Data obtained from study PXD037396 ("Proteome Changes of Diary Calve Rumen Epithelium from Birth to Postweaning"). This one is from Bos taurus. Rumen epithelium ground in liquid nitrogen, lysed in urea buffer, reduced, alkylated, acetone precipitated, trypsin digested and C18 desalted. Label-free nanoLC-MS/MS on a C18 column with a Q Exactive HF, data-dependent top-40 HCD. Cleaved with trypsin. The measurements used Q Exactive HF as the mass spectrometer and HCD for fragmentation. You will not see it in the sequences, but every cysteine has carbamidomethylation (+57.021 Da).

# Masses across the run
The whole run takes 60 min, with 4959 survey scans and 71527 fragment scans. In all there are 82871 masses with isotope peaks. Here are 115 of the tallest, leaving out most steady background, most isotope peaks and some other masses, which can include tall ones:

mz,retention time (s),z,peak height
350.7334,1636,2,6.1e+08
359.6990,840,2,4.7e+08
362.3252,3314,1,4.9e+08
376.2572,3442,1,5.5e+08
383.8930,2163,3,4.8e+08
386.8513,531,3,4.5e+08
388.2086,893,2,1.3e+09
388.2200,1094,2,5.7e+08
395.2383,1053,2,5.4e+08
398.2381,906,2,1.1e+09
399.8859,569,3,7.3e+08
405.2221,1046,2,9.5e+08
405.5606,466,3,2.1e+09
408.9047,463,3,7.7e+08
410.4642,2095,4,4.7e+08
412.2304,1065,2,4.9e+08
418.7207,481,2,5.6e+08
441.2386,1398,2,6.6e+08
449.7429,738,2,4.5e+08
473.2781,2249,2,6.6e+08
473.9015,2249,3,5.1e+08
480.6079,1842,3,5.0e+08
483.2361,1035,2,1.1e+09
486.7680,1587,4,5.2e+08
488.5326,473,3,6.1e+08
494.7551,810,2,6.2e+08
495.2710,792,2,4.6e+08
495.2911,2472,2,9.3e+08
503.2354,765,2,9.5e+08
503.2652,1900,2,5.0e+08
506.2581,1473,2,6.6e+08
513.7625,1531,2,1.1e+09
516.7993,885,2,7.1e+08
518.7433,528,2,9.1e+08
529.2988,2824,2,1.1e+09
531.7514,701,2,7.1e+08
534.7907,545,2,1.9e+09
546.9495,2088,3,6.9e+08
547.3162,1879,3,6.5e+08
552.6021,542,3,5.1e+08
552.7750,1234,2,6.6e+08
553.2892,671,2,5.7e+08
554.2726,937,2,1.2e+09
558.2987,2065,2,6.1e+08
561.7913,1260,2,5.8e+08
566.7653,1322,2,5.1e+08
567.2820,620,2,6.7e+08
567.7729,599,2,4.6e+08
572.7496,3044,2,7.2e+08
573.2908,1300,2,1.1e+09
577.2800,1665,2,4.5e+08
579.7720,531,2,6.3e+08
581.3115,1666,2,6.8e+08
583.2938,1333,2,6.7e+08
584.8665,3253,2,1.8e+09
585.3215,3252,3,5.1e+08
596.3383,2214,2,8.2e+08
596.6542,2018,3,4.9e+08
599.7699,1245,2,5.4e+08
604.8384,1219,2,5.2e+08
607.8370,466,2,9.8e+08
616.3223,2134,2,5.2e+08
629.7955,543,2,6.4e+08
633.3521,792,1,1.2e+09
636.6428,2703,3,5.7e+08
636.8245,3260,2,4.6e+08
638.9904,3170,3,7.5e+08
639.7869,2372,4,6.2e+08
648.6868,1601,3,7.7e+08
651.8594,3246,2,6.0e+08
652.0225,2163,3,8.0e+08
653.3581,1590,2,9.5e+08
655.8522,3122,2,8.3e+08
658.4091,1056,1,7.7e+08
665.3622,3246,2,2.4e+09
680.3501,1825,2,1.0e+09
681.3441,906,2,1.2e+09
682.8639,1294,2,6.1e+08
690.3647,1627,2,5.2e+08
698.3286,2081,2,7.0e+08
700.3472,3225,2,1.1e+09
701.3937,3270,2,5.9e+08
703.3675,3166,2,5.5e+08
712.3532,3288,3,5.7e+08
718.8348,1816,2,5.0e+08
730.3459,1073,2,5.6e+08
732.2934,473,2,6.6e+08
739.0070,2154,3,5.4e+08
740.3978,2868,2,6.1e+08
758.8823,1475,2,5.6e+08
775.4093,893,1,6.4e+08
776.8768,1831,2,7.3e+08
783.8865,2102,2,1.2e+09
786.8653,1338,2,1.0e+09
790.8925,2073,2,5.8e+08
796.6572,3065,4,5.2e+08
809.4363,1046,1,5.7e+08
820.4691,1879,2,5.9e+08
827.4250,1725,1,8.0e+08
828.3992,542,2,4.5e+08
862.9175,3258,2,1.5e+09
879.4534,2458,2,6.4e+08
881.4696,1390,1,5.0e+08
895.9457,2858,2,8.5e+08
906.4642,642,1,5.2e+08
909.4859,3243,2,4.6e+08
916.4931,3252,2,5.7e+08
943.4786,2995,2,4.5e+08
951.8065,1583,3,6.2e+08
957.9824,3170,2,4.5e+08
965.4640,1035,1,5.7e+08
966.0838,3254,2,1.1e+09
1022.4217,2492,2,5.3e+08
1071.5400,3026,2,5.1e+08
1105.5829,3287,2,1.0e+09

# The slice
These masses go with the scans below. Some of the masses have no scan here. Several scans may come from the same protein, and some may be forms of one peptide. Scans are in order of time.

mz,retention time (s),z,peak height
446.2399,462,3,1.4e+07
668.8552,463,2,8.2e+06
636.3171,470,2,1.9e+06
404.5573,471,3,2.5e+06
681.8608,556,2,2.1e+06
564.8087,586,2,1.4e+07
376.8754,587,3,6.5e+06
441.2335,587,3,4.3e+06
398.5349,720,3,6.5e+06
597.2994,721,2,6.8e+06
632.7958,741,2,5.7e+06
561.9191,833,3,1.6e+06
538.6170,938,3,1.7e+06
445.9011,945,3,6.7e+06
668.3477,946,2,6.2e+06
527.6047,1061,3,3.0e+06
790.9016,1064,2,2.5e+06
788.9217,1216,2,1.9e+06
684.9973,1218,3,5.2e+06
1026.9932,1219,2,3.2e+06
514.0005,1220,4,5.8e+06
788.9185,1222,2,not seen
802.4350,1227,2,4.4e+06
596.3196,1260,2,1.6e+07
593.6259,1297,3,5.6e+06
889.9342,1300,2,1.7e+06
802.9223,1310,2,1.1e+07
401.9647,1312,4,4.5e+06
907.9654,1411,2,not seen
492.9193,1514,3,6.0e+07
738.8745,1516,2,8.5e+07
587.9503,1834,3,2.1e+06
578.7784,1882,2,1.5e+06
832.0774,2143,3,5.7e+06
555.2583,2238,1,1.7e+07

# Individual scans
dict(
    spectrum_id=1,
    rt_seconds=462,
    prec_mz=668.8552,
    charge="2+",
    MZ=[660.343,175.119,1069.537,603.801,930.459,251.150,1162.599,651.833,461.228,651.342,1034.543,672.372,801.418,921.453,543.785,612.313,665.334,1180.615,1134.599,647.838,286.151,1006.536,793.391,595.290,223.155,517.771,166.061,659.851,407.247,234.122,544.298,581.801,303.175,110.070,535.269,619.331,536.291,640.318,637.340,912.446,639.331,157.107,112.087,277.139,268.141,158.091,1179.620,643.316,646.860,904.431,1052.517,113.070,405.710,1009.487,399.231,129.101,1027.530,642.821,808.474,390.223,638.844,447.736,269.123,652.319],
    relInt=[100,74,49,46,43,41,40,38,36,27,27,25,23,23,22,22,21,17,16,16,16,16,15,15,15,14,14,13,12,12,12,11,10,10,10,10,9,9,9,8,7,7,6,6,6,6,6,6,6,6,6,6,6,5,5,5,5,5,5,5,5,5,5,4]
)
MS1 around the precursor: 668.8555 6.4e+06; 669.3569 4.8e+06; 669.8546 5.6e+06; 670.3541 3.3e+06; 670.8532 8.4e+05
Labelled peaks: {"175.119": "y1", "303.175": "y2", "672.372": "y5", "801.418": "y6", "930.459": "y7", "543.785": "y8²⁺", "612.313": "y9²⁺", "251.150": "b2", "407.247": "b3", "536.291": "b4", "665.334": "b5", "793.391": "b6", "921.453": "b7", "461.228": "b7²⁺", "1034.543": "b8", "517.771": "b8²⁺", "1162.599": "b9", "581.801": "b9²⁺", "157.107": "y1-H2O", "158.091": "y1-NH3", "286.151": "y2-NH3", "399.231": "y3-NH3", "912.446": "y7-H2O", "1069.537": "y8-NH3", "535.269": "y8-NH3²⁺", "603.801": "y9-NH3²⁺", "390.223": "b3-NH3", "904.431": "b7-NH3", "223.155": "a2", "637.340": "a5", "1006.536": "a8", "1134.599": "a9", "659.851": "parent-H2O²⁺", "660.343": "parent-NH3²⁺", "110.070": "imm H", "112.087": "imm R-NH3"}
Candidate sequences:
1. LHREEQQLQR: 99%

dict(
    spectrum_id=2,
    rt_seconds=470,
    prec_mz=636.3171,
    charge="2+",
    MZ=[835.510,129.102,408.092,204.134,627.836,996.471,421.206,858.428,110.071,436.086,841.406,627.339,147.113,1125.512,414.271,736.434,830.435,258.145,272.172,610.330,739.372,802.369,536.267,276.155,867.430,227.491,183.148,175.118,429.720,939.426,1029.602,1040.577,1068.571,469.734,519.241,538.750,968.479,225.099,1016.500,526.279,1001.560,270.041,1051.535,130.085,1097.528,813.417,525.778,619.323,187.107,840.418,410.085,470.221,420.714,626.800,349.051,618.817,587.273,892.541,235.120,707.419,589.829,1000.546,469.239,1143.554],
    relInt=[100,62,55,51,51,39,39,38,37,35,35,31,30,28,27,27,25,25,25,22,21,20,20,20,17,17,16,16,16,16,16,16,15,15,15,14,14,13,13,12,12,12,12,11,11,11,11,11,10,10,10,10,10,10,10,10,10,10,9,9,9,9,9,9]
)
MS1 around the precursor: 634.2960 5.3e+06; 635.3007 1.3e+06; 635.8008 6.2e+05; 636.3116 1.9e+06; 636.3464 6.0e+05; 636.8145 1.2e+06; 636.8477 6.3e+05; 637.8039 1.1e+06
Labelled peaks: {"147.113": "y1", "276.155": "y2", "610.330": "b5", "739.372": "b6", "867.430": "b7", "996.471": "b8", "1125.512": "b9", "129.102": "y1-H2O", "130.085": "y1-NH3", "258.145": "y2-H2O", "968.479": "a8"}
Candidate sequences:
1. RPLQDEQEEK: 99%

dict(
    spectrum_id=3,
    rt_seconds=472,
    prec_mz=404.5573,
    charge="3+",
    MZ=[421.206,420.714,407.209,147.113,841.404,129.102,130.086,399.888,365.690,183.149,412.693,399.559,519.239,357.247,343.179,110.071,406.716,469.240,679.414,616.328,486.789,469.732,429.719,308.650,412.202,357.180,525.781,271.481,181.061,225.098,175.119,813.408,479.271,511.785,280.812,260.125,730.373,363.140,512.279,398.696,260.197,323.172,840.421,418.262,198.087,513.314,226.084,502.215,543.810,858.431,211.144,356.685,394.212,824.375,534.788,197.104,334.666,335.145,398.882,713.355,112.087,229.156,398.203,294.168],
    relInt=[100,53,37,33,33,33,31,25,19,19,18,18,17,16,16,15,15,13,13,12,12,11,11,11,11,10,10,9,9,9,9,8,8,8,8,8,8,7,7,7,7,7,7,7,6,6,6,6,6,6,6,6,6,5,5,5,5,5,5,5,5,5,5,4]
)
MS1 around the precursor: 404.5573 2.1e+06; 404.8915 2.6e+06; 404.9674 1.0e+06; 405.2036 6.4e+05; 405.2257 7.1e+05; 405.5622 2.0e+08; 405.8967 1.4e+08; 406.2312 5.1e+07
Labelled peaks: {"175.119": "y1", "513.314": "y4", "398.882": "parent-NH3³⁺", "112.087": "imm R-NH3"}
Candidate sequences:
1. RQEREPQLR: 90%

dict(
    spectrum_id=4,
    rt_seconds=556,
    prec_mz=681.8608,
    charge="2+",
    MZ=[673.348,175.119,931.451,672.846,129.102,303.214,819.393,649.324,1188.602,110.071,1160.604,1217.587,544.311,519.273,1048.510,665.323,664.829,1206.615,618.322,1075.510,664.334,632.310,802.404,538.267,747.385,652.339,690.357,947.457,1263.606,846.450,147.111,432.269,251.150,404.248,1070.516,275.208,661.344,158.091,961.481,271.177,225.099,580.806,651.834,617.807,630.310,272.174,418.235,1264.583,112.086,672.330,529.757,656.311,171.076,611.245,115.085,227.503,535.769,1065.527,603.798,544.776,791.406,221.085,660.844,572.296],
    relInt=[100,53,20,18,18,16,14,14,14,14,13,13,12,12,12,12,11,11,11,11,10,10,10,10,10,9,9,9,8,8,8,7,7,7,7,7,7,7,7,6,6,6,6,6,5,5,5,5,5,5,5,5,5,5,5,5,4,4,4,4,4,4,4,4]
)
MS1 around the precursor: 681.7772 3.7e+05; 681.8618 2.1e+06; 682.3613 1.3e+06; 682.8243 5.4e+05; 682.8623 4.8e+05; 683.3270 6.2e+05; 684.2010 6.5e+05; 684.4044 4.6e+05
Labelled peaks: {"175.119": "y1", "544.311": "y4", "802.404": "y6", "931.451": "y7", "617.807": "y9²⁺", "432.269": "b3", "690.357": "b5", "819.393": "b6", "947.457": "b7", "1075.510": "b8", "538.267": "b8²⁺", "1188.602": "b9", "158.091": "y1-NH3", "271.177": "y2-NH3", "1070.516": "y8-NH3", "535.769": "y8-NH3²⁺", "1217.587": "y9-NH3", "529.757": "b8-NH3²⁺", "791.406": "a6", "1160.604": "a9", "672.846": "parent-H2O²⁺", "673.348": "parent-NH3²⁺", "112.086": "imm R-NH3"}
Candidate sequences:
1. KFREEEQQLR: 99%

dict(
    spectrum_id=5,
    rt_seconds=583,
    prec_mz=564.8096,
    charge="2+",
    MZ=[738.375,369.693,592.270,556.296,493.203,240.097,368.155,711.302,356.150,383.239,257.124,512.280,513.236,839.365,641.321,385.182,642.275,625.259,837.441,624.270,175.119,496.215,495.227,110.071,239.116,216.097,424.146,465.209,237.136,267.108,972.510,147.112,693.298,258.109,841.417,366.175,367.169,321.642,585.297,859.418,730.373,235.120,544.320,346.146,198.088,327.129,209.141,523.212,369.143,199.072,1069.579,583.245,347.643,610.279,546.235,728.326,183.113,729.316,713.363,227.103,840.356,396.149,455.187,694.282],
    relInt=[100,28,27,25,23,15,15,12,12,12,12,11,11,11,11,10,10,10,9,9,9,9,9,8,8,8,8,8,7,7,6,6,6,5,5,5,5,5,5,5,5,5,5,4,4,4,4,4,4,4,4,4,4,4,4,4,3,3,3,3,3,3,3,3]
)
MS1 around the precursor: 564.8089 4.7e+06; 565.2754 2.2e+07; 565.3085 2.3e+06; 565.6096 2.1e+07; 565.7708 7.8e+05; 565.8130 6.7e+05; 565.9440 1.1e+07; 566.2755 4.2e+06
Labelled peaks: {"175.119": "y1", "544.320": "y4", "859.418": "y7", "972.510": "y8", "585.297": "b5", "713.363": "b6", "841.417": "b7", "556.296": "parent-NH3²⁺"}
Candidate sequences:
1. RLEGEQQLR: 90%
Apparently also in the isolation window: QQQQESQVPEEHVK, charge 3, m/z 565.28; its peaks: y1 147.112, b2 257.124, y3 383.239, b3 385.182, y4 512.280, y5 641.321, b6 729.316, y6 738.375, y7 837.441

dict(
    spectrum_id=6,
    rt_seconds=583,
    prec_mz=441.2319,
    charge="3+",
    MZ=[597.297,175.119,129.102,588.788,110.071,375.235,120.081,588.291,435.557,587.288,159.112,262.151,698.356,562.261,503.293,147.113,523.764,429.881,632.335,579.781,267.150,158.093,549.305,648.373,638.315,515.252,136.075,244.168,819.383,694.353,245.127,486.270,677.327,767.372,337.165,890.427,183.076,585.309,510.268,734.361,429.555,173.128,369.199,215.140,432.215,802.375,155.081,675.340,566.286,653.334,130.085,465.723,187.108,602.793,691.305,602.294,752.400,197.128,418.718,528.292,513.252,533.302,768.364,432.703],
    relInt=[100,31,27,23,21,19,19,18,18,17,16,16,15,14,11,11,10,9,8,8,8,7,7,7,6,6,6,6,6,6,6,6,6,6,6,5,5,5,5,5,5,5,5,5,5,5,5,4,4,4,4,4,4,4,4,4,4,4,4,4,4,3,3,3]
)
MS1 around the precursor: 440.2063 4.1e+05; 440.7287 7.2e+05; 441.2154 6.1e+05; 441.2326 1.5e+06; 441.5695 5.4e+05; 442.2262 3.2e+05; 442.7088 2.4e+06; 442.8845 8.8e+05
Labelled peaks: {"175.119": "y1", "262.151": "y2", "375.235": "y3", "503.293": "y4", "632.335": "y5", "890.427": "y7", "523.764": "y8²⁺", "597.297": "y9²⁺", "158.093": "y1-NH3", "245.127": "y2-NH3", "486.270": "y4-NH3", "515.252": "y8-NH3²⁺", "588.291": "y9-H2O²⁺", "588.788": "y9-NH3²⁺", "337.165": "b5-NH3²⁺", "802.375": "b6-NH3", "465.723": "b7-NH3²⁺", "435.557": "parent-NH3³⁺", "562.261": "internal FREE", "120.081": "imm F"}
Candidate sequences:
1. KFREEEQLSR: 99%

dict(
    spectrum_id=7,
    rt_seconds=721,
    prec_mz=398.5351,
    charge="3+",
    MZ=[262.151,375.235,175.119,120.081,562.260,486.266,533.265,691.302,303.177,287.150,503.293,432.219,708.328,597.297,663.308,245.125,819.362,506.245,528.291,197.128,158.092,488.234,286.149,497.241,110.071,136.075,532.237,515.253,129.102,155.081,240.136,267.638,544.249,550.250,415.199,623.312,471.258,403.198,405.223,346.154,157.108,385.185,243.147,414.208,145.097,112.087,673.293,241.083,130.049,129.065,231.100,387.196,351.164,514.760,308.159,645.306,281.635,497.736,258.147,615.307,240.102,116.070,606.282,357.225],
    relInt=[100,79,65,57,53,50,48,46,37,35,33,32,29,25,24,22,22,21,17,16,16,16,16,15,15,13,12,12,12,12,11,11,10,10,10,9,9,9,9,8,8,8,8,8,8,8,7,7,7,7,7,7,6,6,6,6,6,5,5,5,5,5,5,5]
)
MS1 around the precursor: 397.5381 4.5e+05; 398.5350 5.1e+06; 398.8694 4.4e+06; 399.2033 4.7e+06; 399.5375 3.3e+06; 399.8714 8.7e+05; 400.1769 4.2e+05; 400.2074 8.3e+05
Against scan 6, this peptide measures about 128.09 Da lighter. Shared peaks include that scan's y1, y2, y3 and y4.
Labelled peaks: {"175.119": "y1", "262.151": "y2", "375.235": "y3", "503.293": "y4", "562.260": "b4", "281.635": "b4²⁺", "691.302": "b5", "346.154": "b5²⁺", "819.362": "b6", "157.108": "y1-H2O", "158.092": "y1-NH3", "245.125": "y2-NH3", "357.225": "y3-H2O", "486.266": "y4-NH3", "243.147": "y4-H2O²⁺", "615.307": "y5-NH3", "308.159": "y5-NH3²⁺", "514.760": "y8-H2O²⁺", "515.253": "y8-NH3²⁺", "287.150": "b2-NH3", "544.249": "b4-H2O", "673.293": "b5-H2O", "405.223": "a3", "663.308": "a5", "597.297": "parent²⁺", "286.149": "internal RE", "112.087": "imm R-NH3", "120.081": "imm F"}
Candidate sequences:
1. FREEEQLSR: 99%

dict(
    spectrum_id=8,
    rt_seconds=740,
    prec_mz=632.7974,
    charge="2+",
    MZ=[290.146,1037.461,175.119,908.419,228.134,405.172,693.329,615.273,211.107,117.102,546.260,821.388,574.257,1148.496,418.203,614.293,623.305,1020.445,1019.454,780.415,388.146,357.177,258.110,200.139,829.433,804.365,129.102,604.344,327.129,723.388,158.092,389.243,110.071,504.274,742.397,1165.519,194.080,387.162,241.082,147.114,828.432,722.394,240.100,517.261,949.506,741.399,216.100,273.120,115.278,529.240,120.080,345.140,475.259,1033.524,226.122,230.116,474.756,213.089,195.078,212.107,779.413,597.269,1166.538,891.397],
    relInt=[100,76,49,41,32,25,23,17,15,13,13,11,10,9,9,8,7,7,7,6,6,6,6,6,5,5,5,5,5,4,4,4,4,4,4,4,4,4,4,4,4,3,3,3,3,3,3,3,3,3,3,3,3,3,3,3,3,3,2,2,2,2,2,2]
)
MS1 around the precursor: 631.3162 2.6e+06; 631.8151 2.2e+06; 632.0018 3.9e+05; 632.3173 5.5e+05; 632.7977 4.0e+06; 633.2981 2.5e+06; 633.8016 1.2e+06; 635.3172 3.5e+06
Labelled peaks: {"175.119": "y1", "290.146": "y2", "418.203": "y3", "546.260": "y4", "693.329": "y5", "821.388": "y6", "908.419": "y7", "1037.461": "y8", "1165.519": "y9", "228.134": "b2", "357.177": "b3", "158.092": "y1-NH3", "273.120": "y2-NH3", "529.240": "y4-NH3", "804.365": "y6-NH3", "891.397": "y7-NH3", "1019.454": "y8-H2O", "1020.445": "y8-NH3", "1148.496": "y9-NH3", "574.257": "y9-H2O²⁺", "211.107": "b2-NH3", "200.139": "a2", "240.100": "internal QE-H2O", "258.110": "internal QE", "327.129": "internal QES-H2O", "345.140": "internal QES", "120.080": "imm F"}
Candidate sequences:
1. VQESQFQQDR: 99%

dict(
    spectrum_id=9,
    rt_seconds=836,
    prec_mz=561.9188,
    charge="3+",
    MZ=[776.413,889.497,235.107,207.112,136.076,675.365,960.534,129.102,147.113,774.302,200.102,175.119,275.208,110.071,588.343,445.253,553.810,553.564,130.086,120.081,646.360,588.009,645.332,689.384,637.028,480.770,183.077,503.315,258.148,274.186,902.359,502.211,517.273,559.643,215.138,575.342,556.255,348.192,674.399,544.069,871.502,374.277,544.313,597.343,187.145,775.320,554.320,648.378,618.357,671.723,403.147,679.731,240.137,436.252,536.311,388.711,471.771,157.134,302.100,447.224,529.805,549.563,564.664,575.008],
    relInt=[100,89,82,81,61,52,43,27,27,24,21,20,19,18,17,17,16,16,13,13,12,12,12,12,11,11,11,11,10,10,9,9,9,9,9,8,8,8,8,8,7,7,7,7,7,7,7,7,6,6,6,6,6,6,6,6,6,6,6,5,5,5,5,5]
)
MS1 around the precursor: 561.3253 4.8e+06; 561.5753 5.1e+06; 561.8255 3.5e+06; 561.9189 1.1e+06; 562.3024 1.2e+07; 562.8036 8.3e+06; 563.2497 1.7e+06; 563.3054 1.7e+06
Labelled peaks: {"175.119": "y1", "274.186": "y2", "517.273": "y4", "645.332": "y5", "774.302": "b6", "902.359": "b7", "110.071": "imm H", "120.081": "imm F"}
Candidate sequences:
1. [-17.0265]-QFRDEDQHQNEVR: 90%
Apparently also in the isolation window: YALTGDEVKK, charge 2, m/z 562.30; its peaks: y1 147.113, b2 235.107, y2 275.208, b3 348.192, y3 374.277, y4 503.315, y6 675.365, y7 776.413, y8 889.497, y9 960.534

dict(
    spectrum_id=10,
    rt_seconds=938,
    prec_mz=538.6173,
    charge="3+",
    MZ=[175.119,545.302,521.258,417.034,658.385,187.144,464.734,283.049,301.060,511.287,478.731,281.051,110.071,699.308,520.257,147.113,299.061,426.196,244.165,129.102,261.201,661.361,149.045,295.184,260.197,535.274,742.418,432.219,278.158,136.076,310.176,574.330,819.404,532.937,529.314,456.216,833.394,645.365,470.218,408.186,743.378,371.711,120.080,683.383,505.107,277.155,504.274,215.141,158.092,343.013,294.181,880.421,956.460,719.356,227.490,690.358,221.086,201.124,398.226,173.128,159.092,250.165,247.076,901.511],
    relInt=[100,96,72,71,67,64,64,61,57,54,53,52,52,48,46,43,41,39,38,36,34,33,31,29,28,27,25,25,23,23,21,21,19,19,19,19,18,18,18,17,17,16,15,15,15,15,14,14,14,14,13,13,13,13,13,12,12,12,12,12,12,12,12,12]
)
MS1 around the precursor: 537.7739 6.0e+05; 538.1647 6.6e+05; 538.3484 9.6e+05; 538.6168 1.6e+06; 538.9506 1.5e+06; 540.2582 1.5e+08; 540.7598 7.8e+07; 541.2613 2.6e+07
Labelled peaks: {"175.119": "y1", "432.219": "y3", "545.302": "y4", "658.385": "y5", "398.226": "y6²⁺", "743.378": "y11²⁺", "690.358": "b5", "819.404": "b6", "956.460": "b7", "478.731": "b7²⁺", "535.274": "b8²⁺", "158.092": "y1-NH3", "470.218": "b7-NH3²⁺", "532.937": "parent-NH3³⁺", "110.071": "imm H", "120.080": "imm F"}
Candidate sequences:
1. KFREEEHLLQER: 99%

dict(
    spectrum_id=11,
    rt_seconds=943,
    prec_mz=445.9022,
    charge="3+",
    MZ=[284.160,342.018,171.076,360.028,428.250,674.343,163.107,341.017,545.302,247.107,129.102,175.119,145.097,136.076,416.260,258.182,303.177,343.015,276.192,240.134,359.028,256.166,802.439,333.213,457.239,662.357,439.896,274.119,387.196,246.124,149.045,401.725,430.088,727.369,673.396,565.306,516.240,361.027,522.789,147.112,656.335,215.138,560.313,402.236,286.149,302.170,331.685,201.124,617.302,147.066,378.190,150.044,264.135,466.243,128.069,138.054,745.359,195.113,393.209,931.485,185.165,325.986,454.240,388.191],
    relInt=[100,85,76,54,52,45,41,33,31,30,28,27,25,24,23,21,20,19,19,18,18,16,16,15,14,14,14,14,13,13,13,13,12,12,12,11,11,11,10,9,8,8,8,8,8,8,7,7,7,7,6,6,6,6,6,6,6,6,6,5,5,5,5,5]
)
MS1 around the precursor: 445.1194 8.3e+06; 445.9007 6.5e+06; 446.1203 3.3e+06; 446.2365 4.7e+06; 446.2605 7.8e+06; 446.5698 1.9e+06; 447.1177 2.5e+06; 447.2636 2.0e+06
Labelled peaks: {"175.119": "y1", "303.177": "y2", "416.260": "y3", "545.302": "y4", "674.343": "y5", "802.439": "y6", "401.725": "y6²⁺", "931.485": "y7", "466.243": "y7²⁺", "522.789": "y8²⁺", "662.357": "b5", "286.149": "y2-NH3", "656.335": "y5-H2O", "393.209": "y6-NH3²⁺", "457.239": "y7-H2O²⁺", "274.119": "b2-H2O", "387.196": "b3-H2O", "388.191": "b3-NH3", "516.240": "b4-H2O", "264.135": "a2", "439.896": "parent-H2O³⁺", "136.076": "imm Y"}
Candidate sequences:
1. QYLEKEELQR: 99%

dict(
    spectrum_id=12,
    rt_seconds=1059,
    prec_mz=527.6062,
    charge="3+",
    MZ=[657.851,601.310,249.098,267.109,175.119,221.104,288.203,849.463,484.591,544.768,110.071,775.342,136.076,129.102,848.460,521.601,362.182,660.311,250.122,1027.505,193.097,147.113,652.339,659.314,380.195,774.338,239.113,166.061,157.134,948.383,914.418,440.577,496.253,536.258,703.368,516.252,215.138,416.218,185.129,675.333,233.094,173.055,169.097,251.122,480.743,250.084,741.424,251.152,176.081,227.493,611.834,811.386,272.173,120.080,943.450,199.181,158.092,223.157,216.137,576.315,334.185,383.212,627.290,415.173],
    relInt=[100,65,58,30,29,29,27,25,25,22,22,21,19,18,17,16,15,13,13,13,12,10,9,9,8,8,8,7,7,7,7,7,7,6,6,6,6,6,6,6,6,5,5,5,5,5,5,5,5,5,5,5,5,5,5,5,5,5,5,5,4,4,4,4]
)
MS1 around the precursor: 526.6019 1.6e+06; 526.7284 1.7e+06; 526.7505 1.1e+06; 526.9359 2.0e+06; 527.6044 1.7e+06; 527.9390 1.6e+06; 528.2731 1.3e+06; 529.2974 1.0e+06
Labelled peaks: {"175.119": "y1", "288.203": "y2", "675.333": "y5", "416.218": "y6²⁺", "480.743": "y7²⁺", "544.768": "y8²⁺", "601.310": "y9²⁺", "657.851": "y10²⁺", "484.591": "y11³⁺", "267.109": "b2", "380.195": "b3", "158.092": "y1-NH3", "943.450": "y7-NH3", "536.258": "y8-NH3²⁺", "249.098": "b2-H2O", "362.182": "b3-H2O", "239.113": "a2", "521.601": "parent-H2O³⁺", "223.157": "internal HL-CO", "251.152": "internal HL", "110.071": "imm H"}
Candidate sequences:
1. EHLLQEREEELR: 99%

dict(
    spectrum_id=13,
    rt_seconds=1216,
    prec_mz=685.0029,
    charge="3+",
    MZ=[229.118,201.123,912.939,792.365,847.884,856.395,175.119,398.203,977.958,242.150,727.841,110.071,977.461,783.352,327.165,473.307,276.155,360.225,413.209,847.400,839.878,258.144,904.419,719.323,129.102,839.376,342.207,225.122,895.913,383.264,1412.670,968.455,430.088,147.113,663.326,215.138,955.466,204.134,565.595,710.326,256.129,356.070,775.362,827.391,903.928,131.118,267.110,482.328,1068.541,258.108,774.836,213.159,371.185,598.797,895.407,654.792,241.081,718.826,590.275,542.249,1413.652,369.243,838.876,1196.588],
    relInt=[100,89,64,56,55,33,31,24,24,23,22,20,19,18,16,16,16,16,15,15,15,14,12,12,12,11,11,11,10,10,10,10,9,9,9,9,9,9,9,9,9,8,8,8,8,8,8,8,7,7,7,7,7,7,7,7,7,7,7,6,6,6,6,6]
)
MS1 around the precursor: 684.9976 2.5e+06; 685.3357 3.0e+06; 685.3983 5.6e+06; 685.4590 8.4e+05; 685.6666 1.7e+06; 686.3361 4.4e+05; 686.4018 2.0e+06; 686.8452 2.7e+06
Labelled peaks: {"147.113": "y1", "276.155": "y2", "413.209": "y3", "542.249": "y4", "827.391": "y6", "955.466": "y7", "1068.541": "y8", "1196.588": "y9", "598.797": "y9²⁺", "663.326": "y10²⁺", "727.841": "y11²⁺", "792.365": "y12²⁺", "856.395": "y13²⁺", "912.939": "y14²⁺", "977.461": "y15²⁺", "229.118": "b2", "342.207": "b3", "129.102": "y1-H2O", "258.144": "y2-H2O", "719.323": "y11-NH3²⁺", "783.352": "y12-H2O²⁺", "847.400": "y13-H2O²⁺", "847.884": "y13-NH3²⁺", "903.928": "y14-H2O²⁺", "904.419": "y14-NH3²⁺", "968.455": "y15-H2O²⁺", "710.326": "b6-H2O", "839.376": "b7-H2O", "201.123": "a2", "242.150": "internal LQ", "258.108": "internal QE", "267.110": "internal EH", "110.071": "imm H", "977.958": "y15²⁺ iso1"}
Candidate sequences:
1. VELQEEEQLQREEHEK: 99%

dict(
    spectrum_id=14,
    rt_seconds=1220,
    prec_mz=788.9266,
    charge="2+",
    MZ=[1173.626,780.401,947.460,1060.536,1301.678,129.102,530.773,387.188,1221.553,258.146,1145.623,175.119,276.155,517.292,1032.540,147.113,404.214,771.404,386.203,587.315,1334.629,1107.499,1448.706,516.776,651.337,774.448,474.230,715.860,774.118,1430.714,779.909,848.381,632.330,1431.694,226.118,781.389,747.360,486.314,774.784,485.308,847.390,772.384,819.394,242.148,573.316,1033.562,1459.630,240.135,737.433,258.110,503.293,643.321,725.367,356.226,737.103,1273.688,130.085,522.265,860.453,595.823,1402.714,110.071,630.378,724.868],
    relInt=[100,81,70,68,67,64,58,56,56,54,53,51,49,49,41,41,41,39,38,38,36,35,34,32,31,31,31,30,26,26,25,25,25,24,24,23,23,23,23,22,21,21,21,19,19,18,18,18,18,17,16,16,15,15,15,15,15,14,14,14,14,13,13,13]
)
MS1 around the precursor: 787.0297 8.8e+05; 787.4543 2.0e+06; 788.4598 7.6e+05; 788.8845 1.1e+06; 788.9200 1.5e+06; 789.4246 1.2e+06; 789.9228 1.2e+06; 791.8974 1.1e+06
Labelled peaks: {"147.113": "y1", "276.155": "y2", "404.214": "y3", "517.292": "y4", "630.378": "y5", "1448.706": "y11", "724.868": "y11²⁺", "819.394": "b6", "947.460": "b7", "474.230": "b7²⁺", "1060.536": "b8", "530.773": "b8²⁺", "1173.626": "b9", "587.315": "b9²⁺", "1301.678": "b10", "651.337": "b10²⁺", "1430.714": "b11", "715.860": "b11²⁺", "129.102": "y1-H2O", "130.085": "y1-NH3", "258.146": "y2-H2O", "386.203": "y3-H2O", "387.188": "y3-NH3", "1431.694": "y11-NH3", "522.265": "b8-NH3²⁺", "1032.540": "a8", "1145.623": "a9", "1273.688": "a10", "779.909": "parent-H2O²⁺", "780.401": "parent-NH3²⁺", "242.148": "internal QL", "725.367": "y11²⁺ iso1"}
Candidate sequences:
1. KFREEEQLLQEK: 90%
Apparently also in the isolation window: KNINCSIDESLQR, charge 2, m/z 788.88; its peaks: y1 175.119, b3 356.226, y4 503.293, y5 632.330, y6 747.360, y9 1107.499, y10 1221.553, y11 1334.629

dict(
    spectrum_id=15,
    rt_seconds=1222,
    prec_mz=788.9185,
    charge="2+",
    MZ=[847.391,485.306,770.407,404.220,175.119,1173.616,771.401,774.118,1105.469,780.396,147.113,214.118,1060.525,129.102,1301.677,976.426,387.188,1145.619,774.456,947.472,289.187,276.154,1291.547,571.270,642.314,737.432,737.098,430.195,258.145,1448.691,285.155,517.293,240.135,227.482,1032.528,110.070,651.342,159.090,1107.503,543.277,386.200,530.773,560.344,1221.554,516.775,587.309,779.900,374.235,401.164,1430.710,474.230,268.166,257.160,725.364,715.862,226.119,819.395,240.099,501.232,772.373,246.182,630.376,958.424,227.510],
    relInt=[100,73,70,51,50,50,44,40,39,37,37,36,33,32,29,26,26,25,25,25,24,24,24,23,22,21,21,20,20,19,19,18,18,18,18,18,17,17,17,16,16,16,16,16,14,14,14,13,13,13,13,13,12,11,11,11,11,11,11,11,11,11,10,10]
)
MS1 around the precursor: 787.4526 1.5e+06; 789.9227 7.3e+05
The same precursor as scan 14 and at about the same time. Shared peaks include that scan's b10²⁺, b11, b11²⁺, y1, y2, y3, y4 and y5.
Labelled peaks: {"147.113": "y1", "276.154": "y2", "404.220": "y3", "517.293": "y4", "630.376": "y5", "819.395": "b6", "947.472": "b7", "474.230": "b7²⁺", "1060.525": "b8", "530.773": "b8²⁺", "1173.616": "b9", "587.309": "b9²⁺", "1301.677": "b10", "651.342": "b10²⁺", "1430.710": "b11", "715.862": "b11²⁺", "129.102": "y1-H2O", "258.145": "y2-H2O", "386.200": "y3-H2O", "387.188": "y3-NH3", "1145.619": "a9", "779.900": "parent-H2O²⁺", "780.396": "parent-NH3²⁺"}
Candidate sequences:
1. KFREEEQLLQEK: 98%

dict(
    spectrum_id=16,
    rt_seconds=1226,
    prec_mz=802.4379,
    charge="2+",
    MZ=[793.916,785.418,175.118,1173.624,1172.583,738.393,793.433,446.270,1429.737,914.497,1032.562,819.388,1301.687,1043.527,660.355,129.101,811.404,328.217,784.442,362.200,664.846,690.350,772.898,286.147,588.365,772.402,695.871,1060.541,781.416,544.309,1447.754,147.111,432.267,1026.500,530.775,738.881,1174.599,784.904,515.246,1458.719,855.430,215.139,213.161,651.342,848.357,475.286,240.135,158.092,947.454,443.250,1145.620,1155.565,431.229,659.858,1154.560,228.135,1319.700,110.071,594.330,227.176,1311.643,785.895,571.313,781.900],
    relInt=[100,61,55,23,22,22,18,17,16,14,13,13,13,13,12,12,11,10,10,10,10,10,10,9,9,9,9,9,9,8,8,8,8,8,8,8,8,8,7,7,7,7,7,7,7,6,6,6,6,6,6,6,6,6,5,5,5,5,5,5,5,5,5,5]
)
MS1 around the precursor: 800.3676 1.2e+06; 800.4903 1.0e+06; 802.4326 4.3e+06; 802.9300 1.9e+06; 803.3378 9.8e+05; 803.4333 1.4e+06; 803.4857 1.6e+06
Labelled peaks: {"175.118": "y1", "431.229": "y3", "914.497": "y7", "1172.583": "y9", "664.846": "y10²⁺", "738.393": "y11²⁺", "432.267": "b3", "690.350": "b5", "819.388": "b6", "947.454": "b7", "1060.541": "b8", "530.775": "b8²⁺", "1173.624": "b9", "1301.687": "b10", "651.342": "b10²⁺", "1429.737": "b11", "158.092": "y1-NH3", "286.147": "y2-NH3", "1154.560": "y9-H2O", "1155.565": "y9-NH3", "1311.643": "y10-NH3", "1458.719": "y11-NH3", "1043.527": "b8-NH3", "1145.620": "a9", "793.433": "parent-H2O²⁺", "793.916": "parent-NH3²⁺", "227.176": "internal LL"}
Candidate sequences:
1. KFREEEQLLQQR: 90%

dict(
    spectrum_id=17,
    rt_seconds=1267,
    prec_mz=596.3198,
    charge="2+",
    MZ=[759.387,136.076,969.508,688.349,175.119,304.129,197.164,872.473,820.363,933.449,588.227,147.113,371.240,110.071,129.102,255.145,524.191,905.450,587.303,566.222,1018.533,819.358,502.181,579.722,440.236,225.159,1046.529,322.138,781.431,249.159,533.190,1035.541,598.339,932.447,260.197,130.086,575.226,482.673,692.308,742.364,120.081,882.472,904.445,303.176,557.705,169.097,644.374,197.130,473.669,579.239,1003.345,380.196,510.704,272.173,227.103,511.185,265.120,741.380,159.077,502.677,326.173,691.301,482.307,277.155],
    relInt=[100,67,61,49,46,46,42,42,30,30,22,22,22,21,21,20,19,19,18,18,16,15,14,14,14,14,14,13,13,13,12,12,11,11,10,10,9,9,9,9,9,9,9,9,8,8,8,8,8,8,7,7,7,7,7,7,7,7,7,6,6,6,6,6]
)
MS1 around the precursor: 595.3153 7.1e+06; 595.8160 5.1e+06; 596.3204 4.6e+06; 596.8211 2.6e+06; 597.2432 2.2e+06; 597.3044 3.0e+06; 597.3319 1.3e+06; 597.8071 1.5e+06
Labelled peaks: {"147.113": "y1", "260.197": "y2", "691.301": "b5", "819.358": "b6", "932.447": "b7", "129.102": "y1-H2O", "130.086": "y1-NH3", "120.081": "imm F"}
Candidate sequences:
1. FREEEQLLK: 90%
Apparently also in the isolation window: GTYLATFHQR, charge 2, m/z 597.30; its peaks: b2 159.077, y1 175.119, y2 303.176, b3 322.138, y3 440.236, y4 587.303, y5 688.349, y6 759.387, y7 872.473, y8 1035.541

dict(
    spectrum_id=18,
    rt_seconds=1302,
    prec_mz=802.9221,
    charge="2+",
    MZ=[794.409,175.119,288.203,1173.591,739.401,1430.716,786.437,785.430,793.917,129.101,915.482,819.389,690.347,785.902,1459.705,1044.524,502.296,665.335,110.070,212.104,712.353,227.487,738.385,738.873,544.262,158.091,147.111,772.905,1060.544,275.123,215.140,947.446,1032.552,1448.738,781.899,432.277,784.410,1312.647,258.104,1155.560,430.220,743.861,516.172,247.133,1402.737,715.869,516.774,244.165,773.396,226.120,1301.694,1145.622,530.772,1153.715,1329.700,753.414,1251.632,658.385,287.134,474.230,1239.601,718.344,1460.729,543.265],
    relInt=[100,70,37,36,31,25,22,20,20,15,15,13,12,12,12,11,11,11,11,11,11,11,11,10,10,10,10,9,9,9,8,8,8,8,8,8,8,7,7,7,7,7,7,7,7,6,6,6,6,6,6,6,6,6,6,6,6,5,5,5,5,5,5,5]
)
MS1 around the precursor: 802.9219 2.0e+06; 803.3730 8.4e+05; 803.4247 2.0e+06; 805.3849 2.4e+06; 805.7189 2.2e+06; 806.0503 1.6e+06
Labelled peaks: {"175.119": "y1", "658.385": "y5", "786.437": "y6", "915.482": "y7", "1044.524": "y8", "1173.591": "y9", "1329.700": "y10", "665.335": "y10²⁺", "738.873": "y11²⁺", "432.277": "b3", "690.347": "b5", "819.389": "b6", "947.446": "b7", "474.230": "b7²⁺", "1060.544": "b8", "530.772": "b8²⁺", "1301.694": "b10", "1430.716": "b11", "715.869": "b11²⁺", "158.091": "y1-NH3", "287.134": "y2-NH3", "1155.560": "y9-H2O", "1312.647": "y10-NH3", "1459.705": "y11-NH3", "793.917": "parent-H2O²⁺", "794.409": "parent-NH3²⁺"}
Candidate sequences:
1. KFREEEQLLQER: 99%

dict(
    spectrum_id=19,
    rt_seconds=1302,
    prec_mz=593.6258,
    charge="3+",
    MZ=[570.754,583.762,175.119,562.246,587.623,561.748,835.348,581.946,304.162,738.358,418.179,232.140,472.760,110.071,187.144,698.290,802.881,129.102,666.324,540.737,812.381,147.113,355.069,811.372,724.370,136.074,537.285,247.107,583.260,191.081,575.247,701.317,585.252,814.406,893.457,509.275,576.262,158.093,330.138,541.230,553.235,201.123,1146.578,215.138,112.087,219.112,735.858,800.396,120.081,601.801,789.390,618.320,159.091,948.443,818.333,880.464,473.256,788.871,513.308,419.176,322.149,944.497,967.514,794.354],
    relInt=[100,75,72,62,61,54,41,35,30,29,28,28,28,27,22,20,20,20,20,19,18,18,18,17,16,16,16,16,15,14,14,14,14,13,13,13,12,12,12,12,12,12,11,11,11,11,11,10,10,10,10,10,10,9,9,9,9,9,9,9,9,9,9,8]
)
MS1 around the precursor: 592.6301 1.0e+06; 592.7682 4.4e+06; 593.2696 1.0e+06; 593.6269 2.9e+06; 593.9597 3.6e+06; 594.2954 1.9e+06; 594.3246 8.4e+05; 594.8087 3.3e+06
Labelled peaks: {"175.119": "y1", "304.162": "y2", "562.246": "y4", "472.760": "y7²⁺", "537.285": "y8²⁺", "601.801": "y9²⁺", "666.324": "y10²⁺", "835.348": "b6", "418.179": "b6²⁺", "948.443": "b7", "738.358": "b11²⁺", "802.881": "b12²⁺", "158.093": "y1-NH3", "701.317": "y5-NH3", "814.406": "y6-NH3", "735.858": "y11-NH3²⁺", "818.333": "b6-NH3", "794.354": "b12-NH3²⁺", "587.623": "parent-H2O³⁺", "112.087": "imm R-NH3", "136.074": "imm Y"}
Candidate sequences:
1. QYREEELLREEER: 99%

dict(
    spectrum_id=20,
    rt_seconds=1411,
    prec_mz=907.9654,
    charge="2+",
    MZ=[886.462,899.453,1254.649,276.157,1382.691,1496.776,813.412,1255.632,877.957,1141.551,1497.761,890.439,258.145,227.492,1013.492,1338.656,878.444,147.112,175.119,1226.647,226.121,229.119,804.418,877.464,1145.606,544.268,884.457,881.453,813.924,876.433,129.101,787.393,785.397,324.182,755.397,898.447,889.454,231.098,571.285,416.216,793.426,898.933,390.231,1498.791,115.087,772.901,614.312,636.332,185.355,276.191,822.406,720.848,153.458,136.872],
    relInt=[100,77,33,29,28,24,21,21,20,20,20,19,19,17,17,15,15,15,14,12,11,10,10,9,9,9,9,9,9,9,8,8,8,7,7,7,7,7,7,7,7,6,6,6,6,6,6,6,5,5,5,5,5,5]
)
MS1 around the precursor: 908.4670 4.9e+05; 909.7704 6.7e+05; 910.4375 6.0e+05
Labelled peaks: {"147.112": "y1", "276.157": "y2", "793.426": "y12²⁺", "229.119": "b2", "755.397": "b6", "884.457": "b7", "1013.492": "b8", "1141.551": "b9", "571.285": "b9²⁺", "1254.649": "b10", "1382.691": "b11", "129.101": "y1-H2O", "258.145": "y2-H2O", "1226.647": "a10"}
Candidate sequences:
1. VELQREEEQLQREK with an M+1 precursor: 80%
2. VELQREEEQLQ[+0.9840]REK: 10%
Either deamidation, or the instrument picked a heavier isotope.

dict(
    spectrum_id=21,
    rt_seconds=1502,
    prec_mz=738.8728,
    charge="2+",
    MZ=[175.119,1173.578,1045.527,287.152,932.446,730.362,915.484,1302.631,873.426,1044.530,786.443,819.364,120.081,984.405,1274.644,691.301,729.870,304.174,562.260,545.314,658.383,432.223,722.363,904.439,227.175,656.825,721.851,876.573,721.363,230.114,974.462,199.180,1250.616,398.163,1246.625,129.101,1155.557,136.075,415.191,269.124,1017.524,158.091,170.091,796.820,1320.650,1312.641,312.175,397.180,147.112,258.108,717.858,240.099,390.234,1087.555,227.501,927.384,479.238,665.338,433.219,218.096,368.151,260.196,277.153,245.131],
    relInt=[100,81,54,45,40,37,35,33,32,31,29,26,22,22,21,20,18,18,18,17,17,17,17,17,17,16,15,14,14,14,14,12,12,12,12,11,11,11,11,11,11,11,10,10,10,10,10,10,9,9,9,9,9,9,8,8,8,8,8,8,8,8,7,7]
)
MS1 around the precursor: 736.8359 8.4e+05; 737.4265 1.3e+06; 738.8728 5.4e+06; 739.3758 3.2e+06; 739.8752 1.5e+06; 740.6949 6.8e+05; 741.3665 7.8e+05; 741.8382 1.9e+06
Against scan 18, this peptide measures about 128.10 Da lighter. The peaks in common include scan 18's y1, y5, y6, y7, y8 and y10²⁺. Moved by the same mass: scan 18's b3 to 304.174 (b2 here), b5 to 562.260 (b4 here), b6 to 691.301 (b5 here), b7 to 819.364 (b6 here), b8 to 932.446 (b7 here).
Labelled peaks: {"175.119": "y1", "432.223": "y3", "658.383": "y5", "786.443": "y6", "915.484": "y7", "1044.530": "y8", "665.338": "y10²⁺", "304.174": "b2", "433.219": "b3", "562.260": "b4", "691.301": "b5", "819.364": "b6", "932.446": "b7", "1045.527": "b8", "1173.578": "b9", "1302.631": "b10", "158.091": "y1-NH3", "415.191": "y3-NH3", "1312.641": "y10-NH3", "656.825": "y10-NH3²⁺", "287.152": "b2-NH3", "1155.557": "b9-H2O", "729.870": "parent-H2O²⁺", "730.362": "parent-NH3²⁺", "199.180": "internal LL-CO", "227.175": "internal LL", "230.114": "internal EQ-CO", "240.099": "internal EQ-H2O", "258.108": "internal EQ", "120.081": "imm F"}
Candidate sequences:
1. FREEEQLLQER: 99%

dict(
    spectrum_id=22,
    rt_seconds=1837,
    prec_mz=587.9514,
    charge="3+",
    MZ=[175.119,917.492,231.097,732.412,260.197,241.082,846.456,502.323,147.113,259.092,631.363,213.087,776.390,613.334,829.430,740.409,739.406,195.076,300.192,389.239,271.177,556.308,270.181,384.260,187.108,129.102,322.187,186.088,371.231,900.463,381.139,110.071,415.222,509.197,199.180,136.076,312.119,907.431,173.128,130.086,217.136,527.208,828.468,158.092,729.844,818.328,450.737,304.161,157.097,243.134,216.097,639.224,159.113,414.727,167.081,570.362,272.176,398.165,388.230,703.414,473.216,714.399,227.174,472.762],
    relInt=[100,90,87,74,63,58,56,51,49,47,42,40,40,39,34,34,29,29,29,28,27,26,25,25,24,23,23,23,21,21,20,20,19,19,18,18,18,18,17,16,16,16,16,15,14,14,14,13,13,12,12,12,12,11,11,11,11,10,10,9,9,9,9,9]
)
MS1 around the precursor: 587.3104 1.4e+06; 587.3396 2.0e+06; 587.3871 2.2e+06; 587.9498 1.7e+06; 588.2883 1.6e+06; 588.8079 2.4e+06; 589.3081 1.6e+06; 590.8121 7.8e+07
Against scan 19, the neutral mass is about 17.02 Da lighter. Recurring here: scan 19's y1, y2 and y7²⁺. Shifted by that mass, divided by the ion's charge: scan 19's b6 to 818.328, b11²⁺ to 729.844.
Labelled peaks: {"175.119": "y1", "304.161": "y2", "472.762": "y7²⁺", "818.328": "b6", "729.844": "b11²⁺", "158.092": "y1-NH3", "136.076": "imm Y"}
Candidate sequences:
1. [-17.0265]-QYREEELLREEER: 90%

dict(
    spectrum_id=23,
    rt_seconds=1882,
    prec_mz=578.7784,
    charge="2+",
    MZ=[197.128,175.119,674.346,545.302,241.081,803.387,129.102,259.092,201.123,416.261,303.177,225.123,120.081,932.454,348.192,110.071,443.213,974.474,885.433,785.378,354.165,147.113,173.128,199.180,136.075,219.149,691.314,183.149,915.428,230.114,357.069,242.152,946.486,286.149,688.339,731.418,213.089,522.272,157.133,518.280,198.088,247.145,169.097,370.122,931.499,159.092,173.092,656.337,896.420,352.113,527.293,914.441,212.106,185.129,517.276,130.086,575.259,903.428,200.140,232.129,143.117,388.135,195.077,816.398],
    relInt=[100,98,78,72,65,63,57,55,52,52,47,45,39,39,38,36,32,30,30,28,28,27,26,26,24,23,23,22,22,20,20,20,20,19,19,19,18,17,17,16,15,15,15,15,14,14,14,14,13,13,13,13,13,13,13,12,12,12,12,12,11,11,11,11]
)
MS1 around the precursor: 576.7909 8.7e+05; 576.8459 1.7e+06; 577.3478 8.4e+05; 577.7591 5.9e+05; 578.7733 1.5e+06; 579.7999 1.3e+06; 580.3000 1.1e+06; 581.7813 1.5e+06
Labelled peaks: {"175.119": "y1", "303.177": "y2", "416.261": "y3", "545.302": "y4", "674.346": "y5", "803.387": "y6", "225.123": "b2", "354.165": "b3", "286.149": "y2-NH3", "527.293": "y4-H2O", "656.337": "y5-H2O", "785.378": "y6-H2O", "197.128": "a2", "370.122": "internal EEE-H2O", "388.135": "internal EEE"}
Candidate sequences:
1. [-17.0265]-QLEEEELQR: 99%

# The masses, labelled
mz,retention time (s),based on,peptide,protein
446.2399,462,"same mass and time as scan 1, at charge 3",LHREEQQLQR,TCHH
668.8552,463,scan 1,LHREEQQLQR,TCHH
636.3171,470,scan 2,RPLQDEQEEK,TCHH
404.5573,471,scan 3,RQEREPQLR,TCHH
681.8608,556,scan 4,KFREEEQQLR,TCHH
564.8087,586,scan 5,RLEGEQQLR,TCHH
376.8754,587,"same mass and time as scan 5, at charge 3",RLEGEQQLR,TCHH
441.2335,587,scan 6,KFREEEQLSR,TCHH
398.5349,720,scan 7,FREEEQLSR,TCHH
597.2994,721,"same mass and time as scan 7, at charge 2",FREEEQLSR,TCHH
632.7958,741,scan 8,VQESQFQQDR,TCHH
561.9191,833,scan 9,[-17.0265]-QFRDEDQHQNEVR,TCHH
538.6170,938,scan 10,KFREEEHLLQER,TCHH
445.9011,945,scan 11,QYLEKEELQR,TCHH
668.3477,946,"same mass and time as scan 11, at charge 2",QYLEKEELQR,TCHH
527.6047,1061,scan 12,EHLLQEREEELR,TCHH
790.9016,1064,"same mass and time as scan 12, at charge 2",EHLLQEREEELR,TCHH
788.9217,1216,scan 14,KFREEEQLLQEK,TCHH
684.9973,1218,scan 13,VELQEEEQLQREEHEK,TCHH
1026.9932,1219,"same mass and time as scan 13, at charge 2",VELQEEEQLQREEHEK,TCHH
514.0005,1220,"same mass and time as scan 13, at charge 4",VELQEEEQLQREEHEK,TCHH
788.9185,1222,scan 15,KFREEEQLLQEK,TCHH
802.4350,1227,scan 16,KFREEEQLLQQR,TCHH
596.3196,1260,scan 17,FREEEQLLK,TCHH
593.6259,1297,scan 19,QYREEELLREEER,TCHH
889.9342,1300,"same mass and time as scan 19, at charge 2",QYREEELLREEER,TCHH
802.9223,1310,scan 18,KFREEEQLLQER,TCHH
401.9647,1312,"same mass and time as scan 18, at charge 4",KFREEEQLLQER,TCHH
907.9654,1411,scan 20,VELQREEEQLQREK with an M+1 precursor (uncertain),TCHH
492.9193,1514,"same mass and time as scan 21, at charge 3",FREEEQLLQER,TCHH
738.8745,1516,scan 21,FREEEQLLQER,TCHH
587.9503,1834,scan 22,[-17.0265]-QYREEELLREEER,TCHH
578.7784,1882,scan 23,[-17.0265]-QLEEEELQR,TCHH
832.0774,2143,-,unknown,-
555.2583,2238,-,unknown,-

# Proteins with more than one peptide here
- Scans 1, 2, 3, 4, 5, 6, 7, 8, 9, 10, 11, 12, 13, 14, 15, 16, 17, 18, 19, 20, 21, 22 and 23: 21 peptides of Trichohyalin (TCHH, A0A3Q1LZM5). These scans cover residues 423-432, 464-479, 563-576, 584-606, 620-628, 634-646, 669-688, 726-734, 752-760, 766-775, 781-792, 804-813, 850-861, 870-881, 925-933, 962-973 and 1007-1018 of its 1414 residues.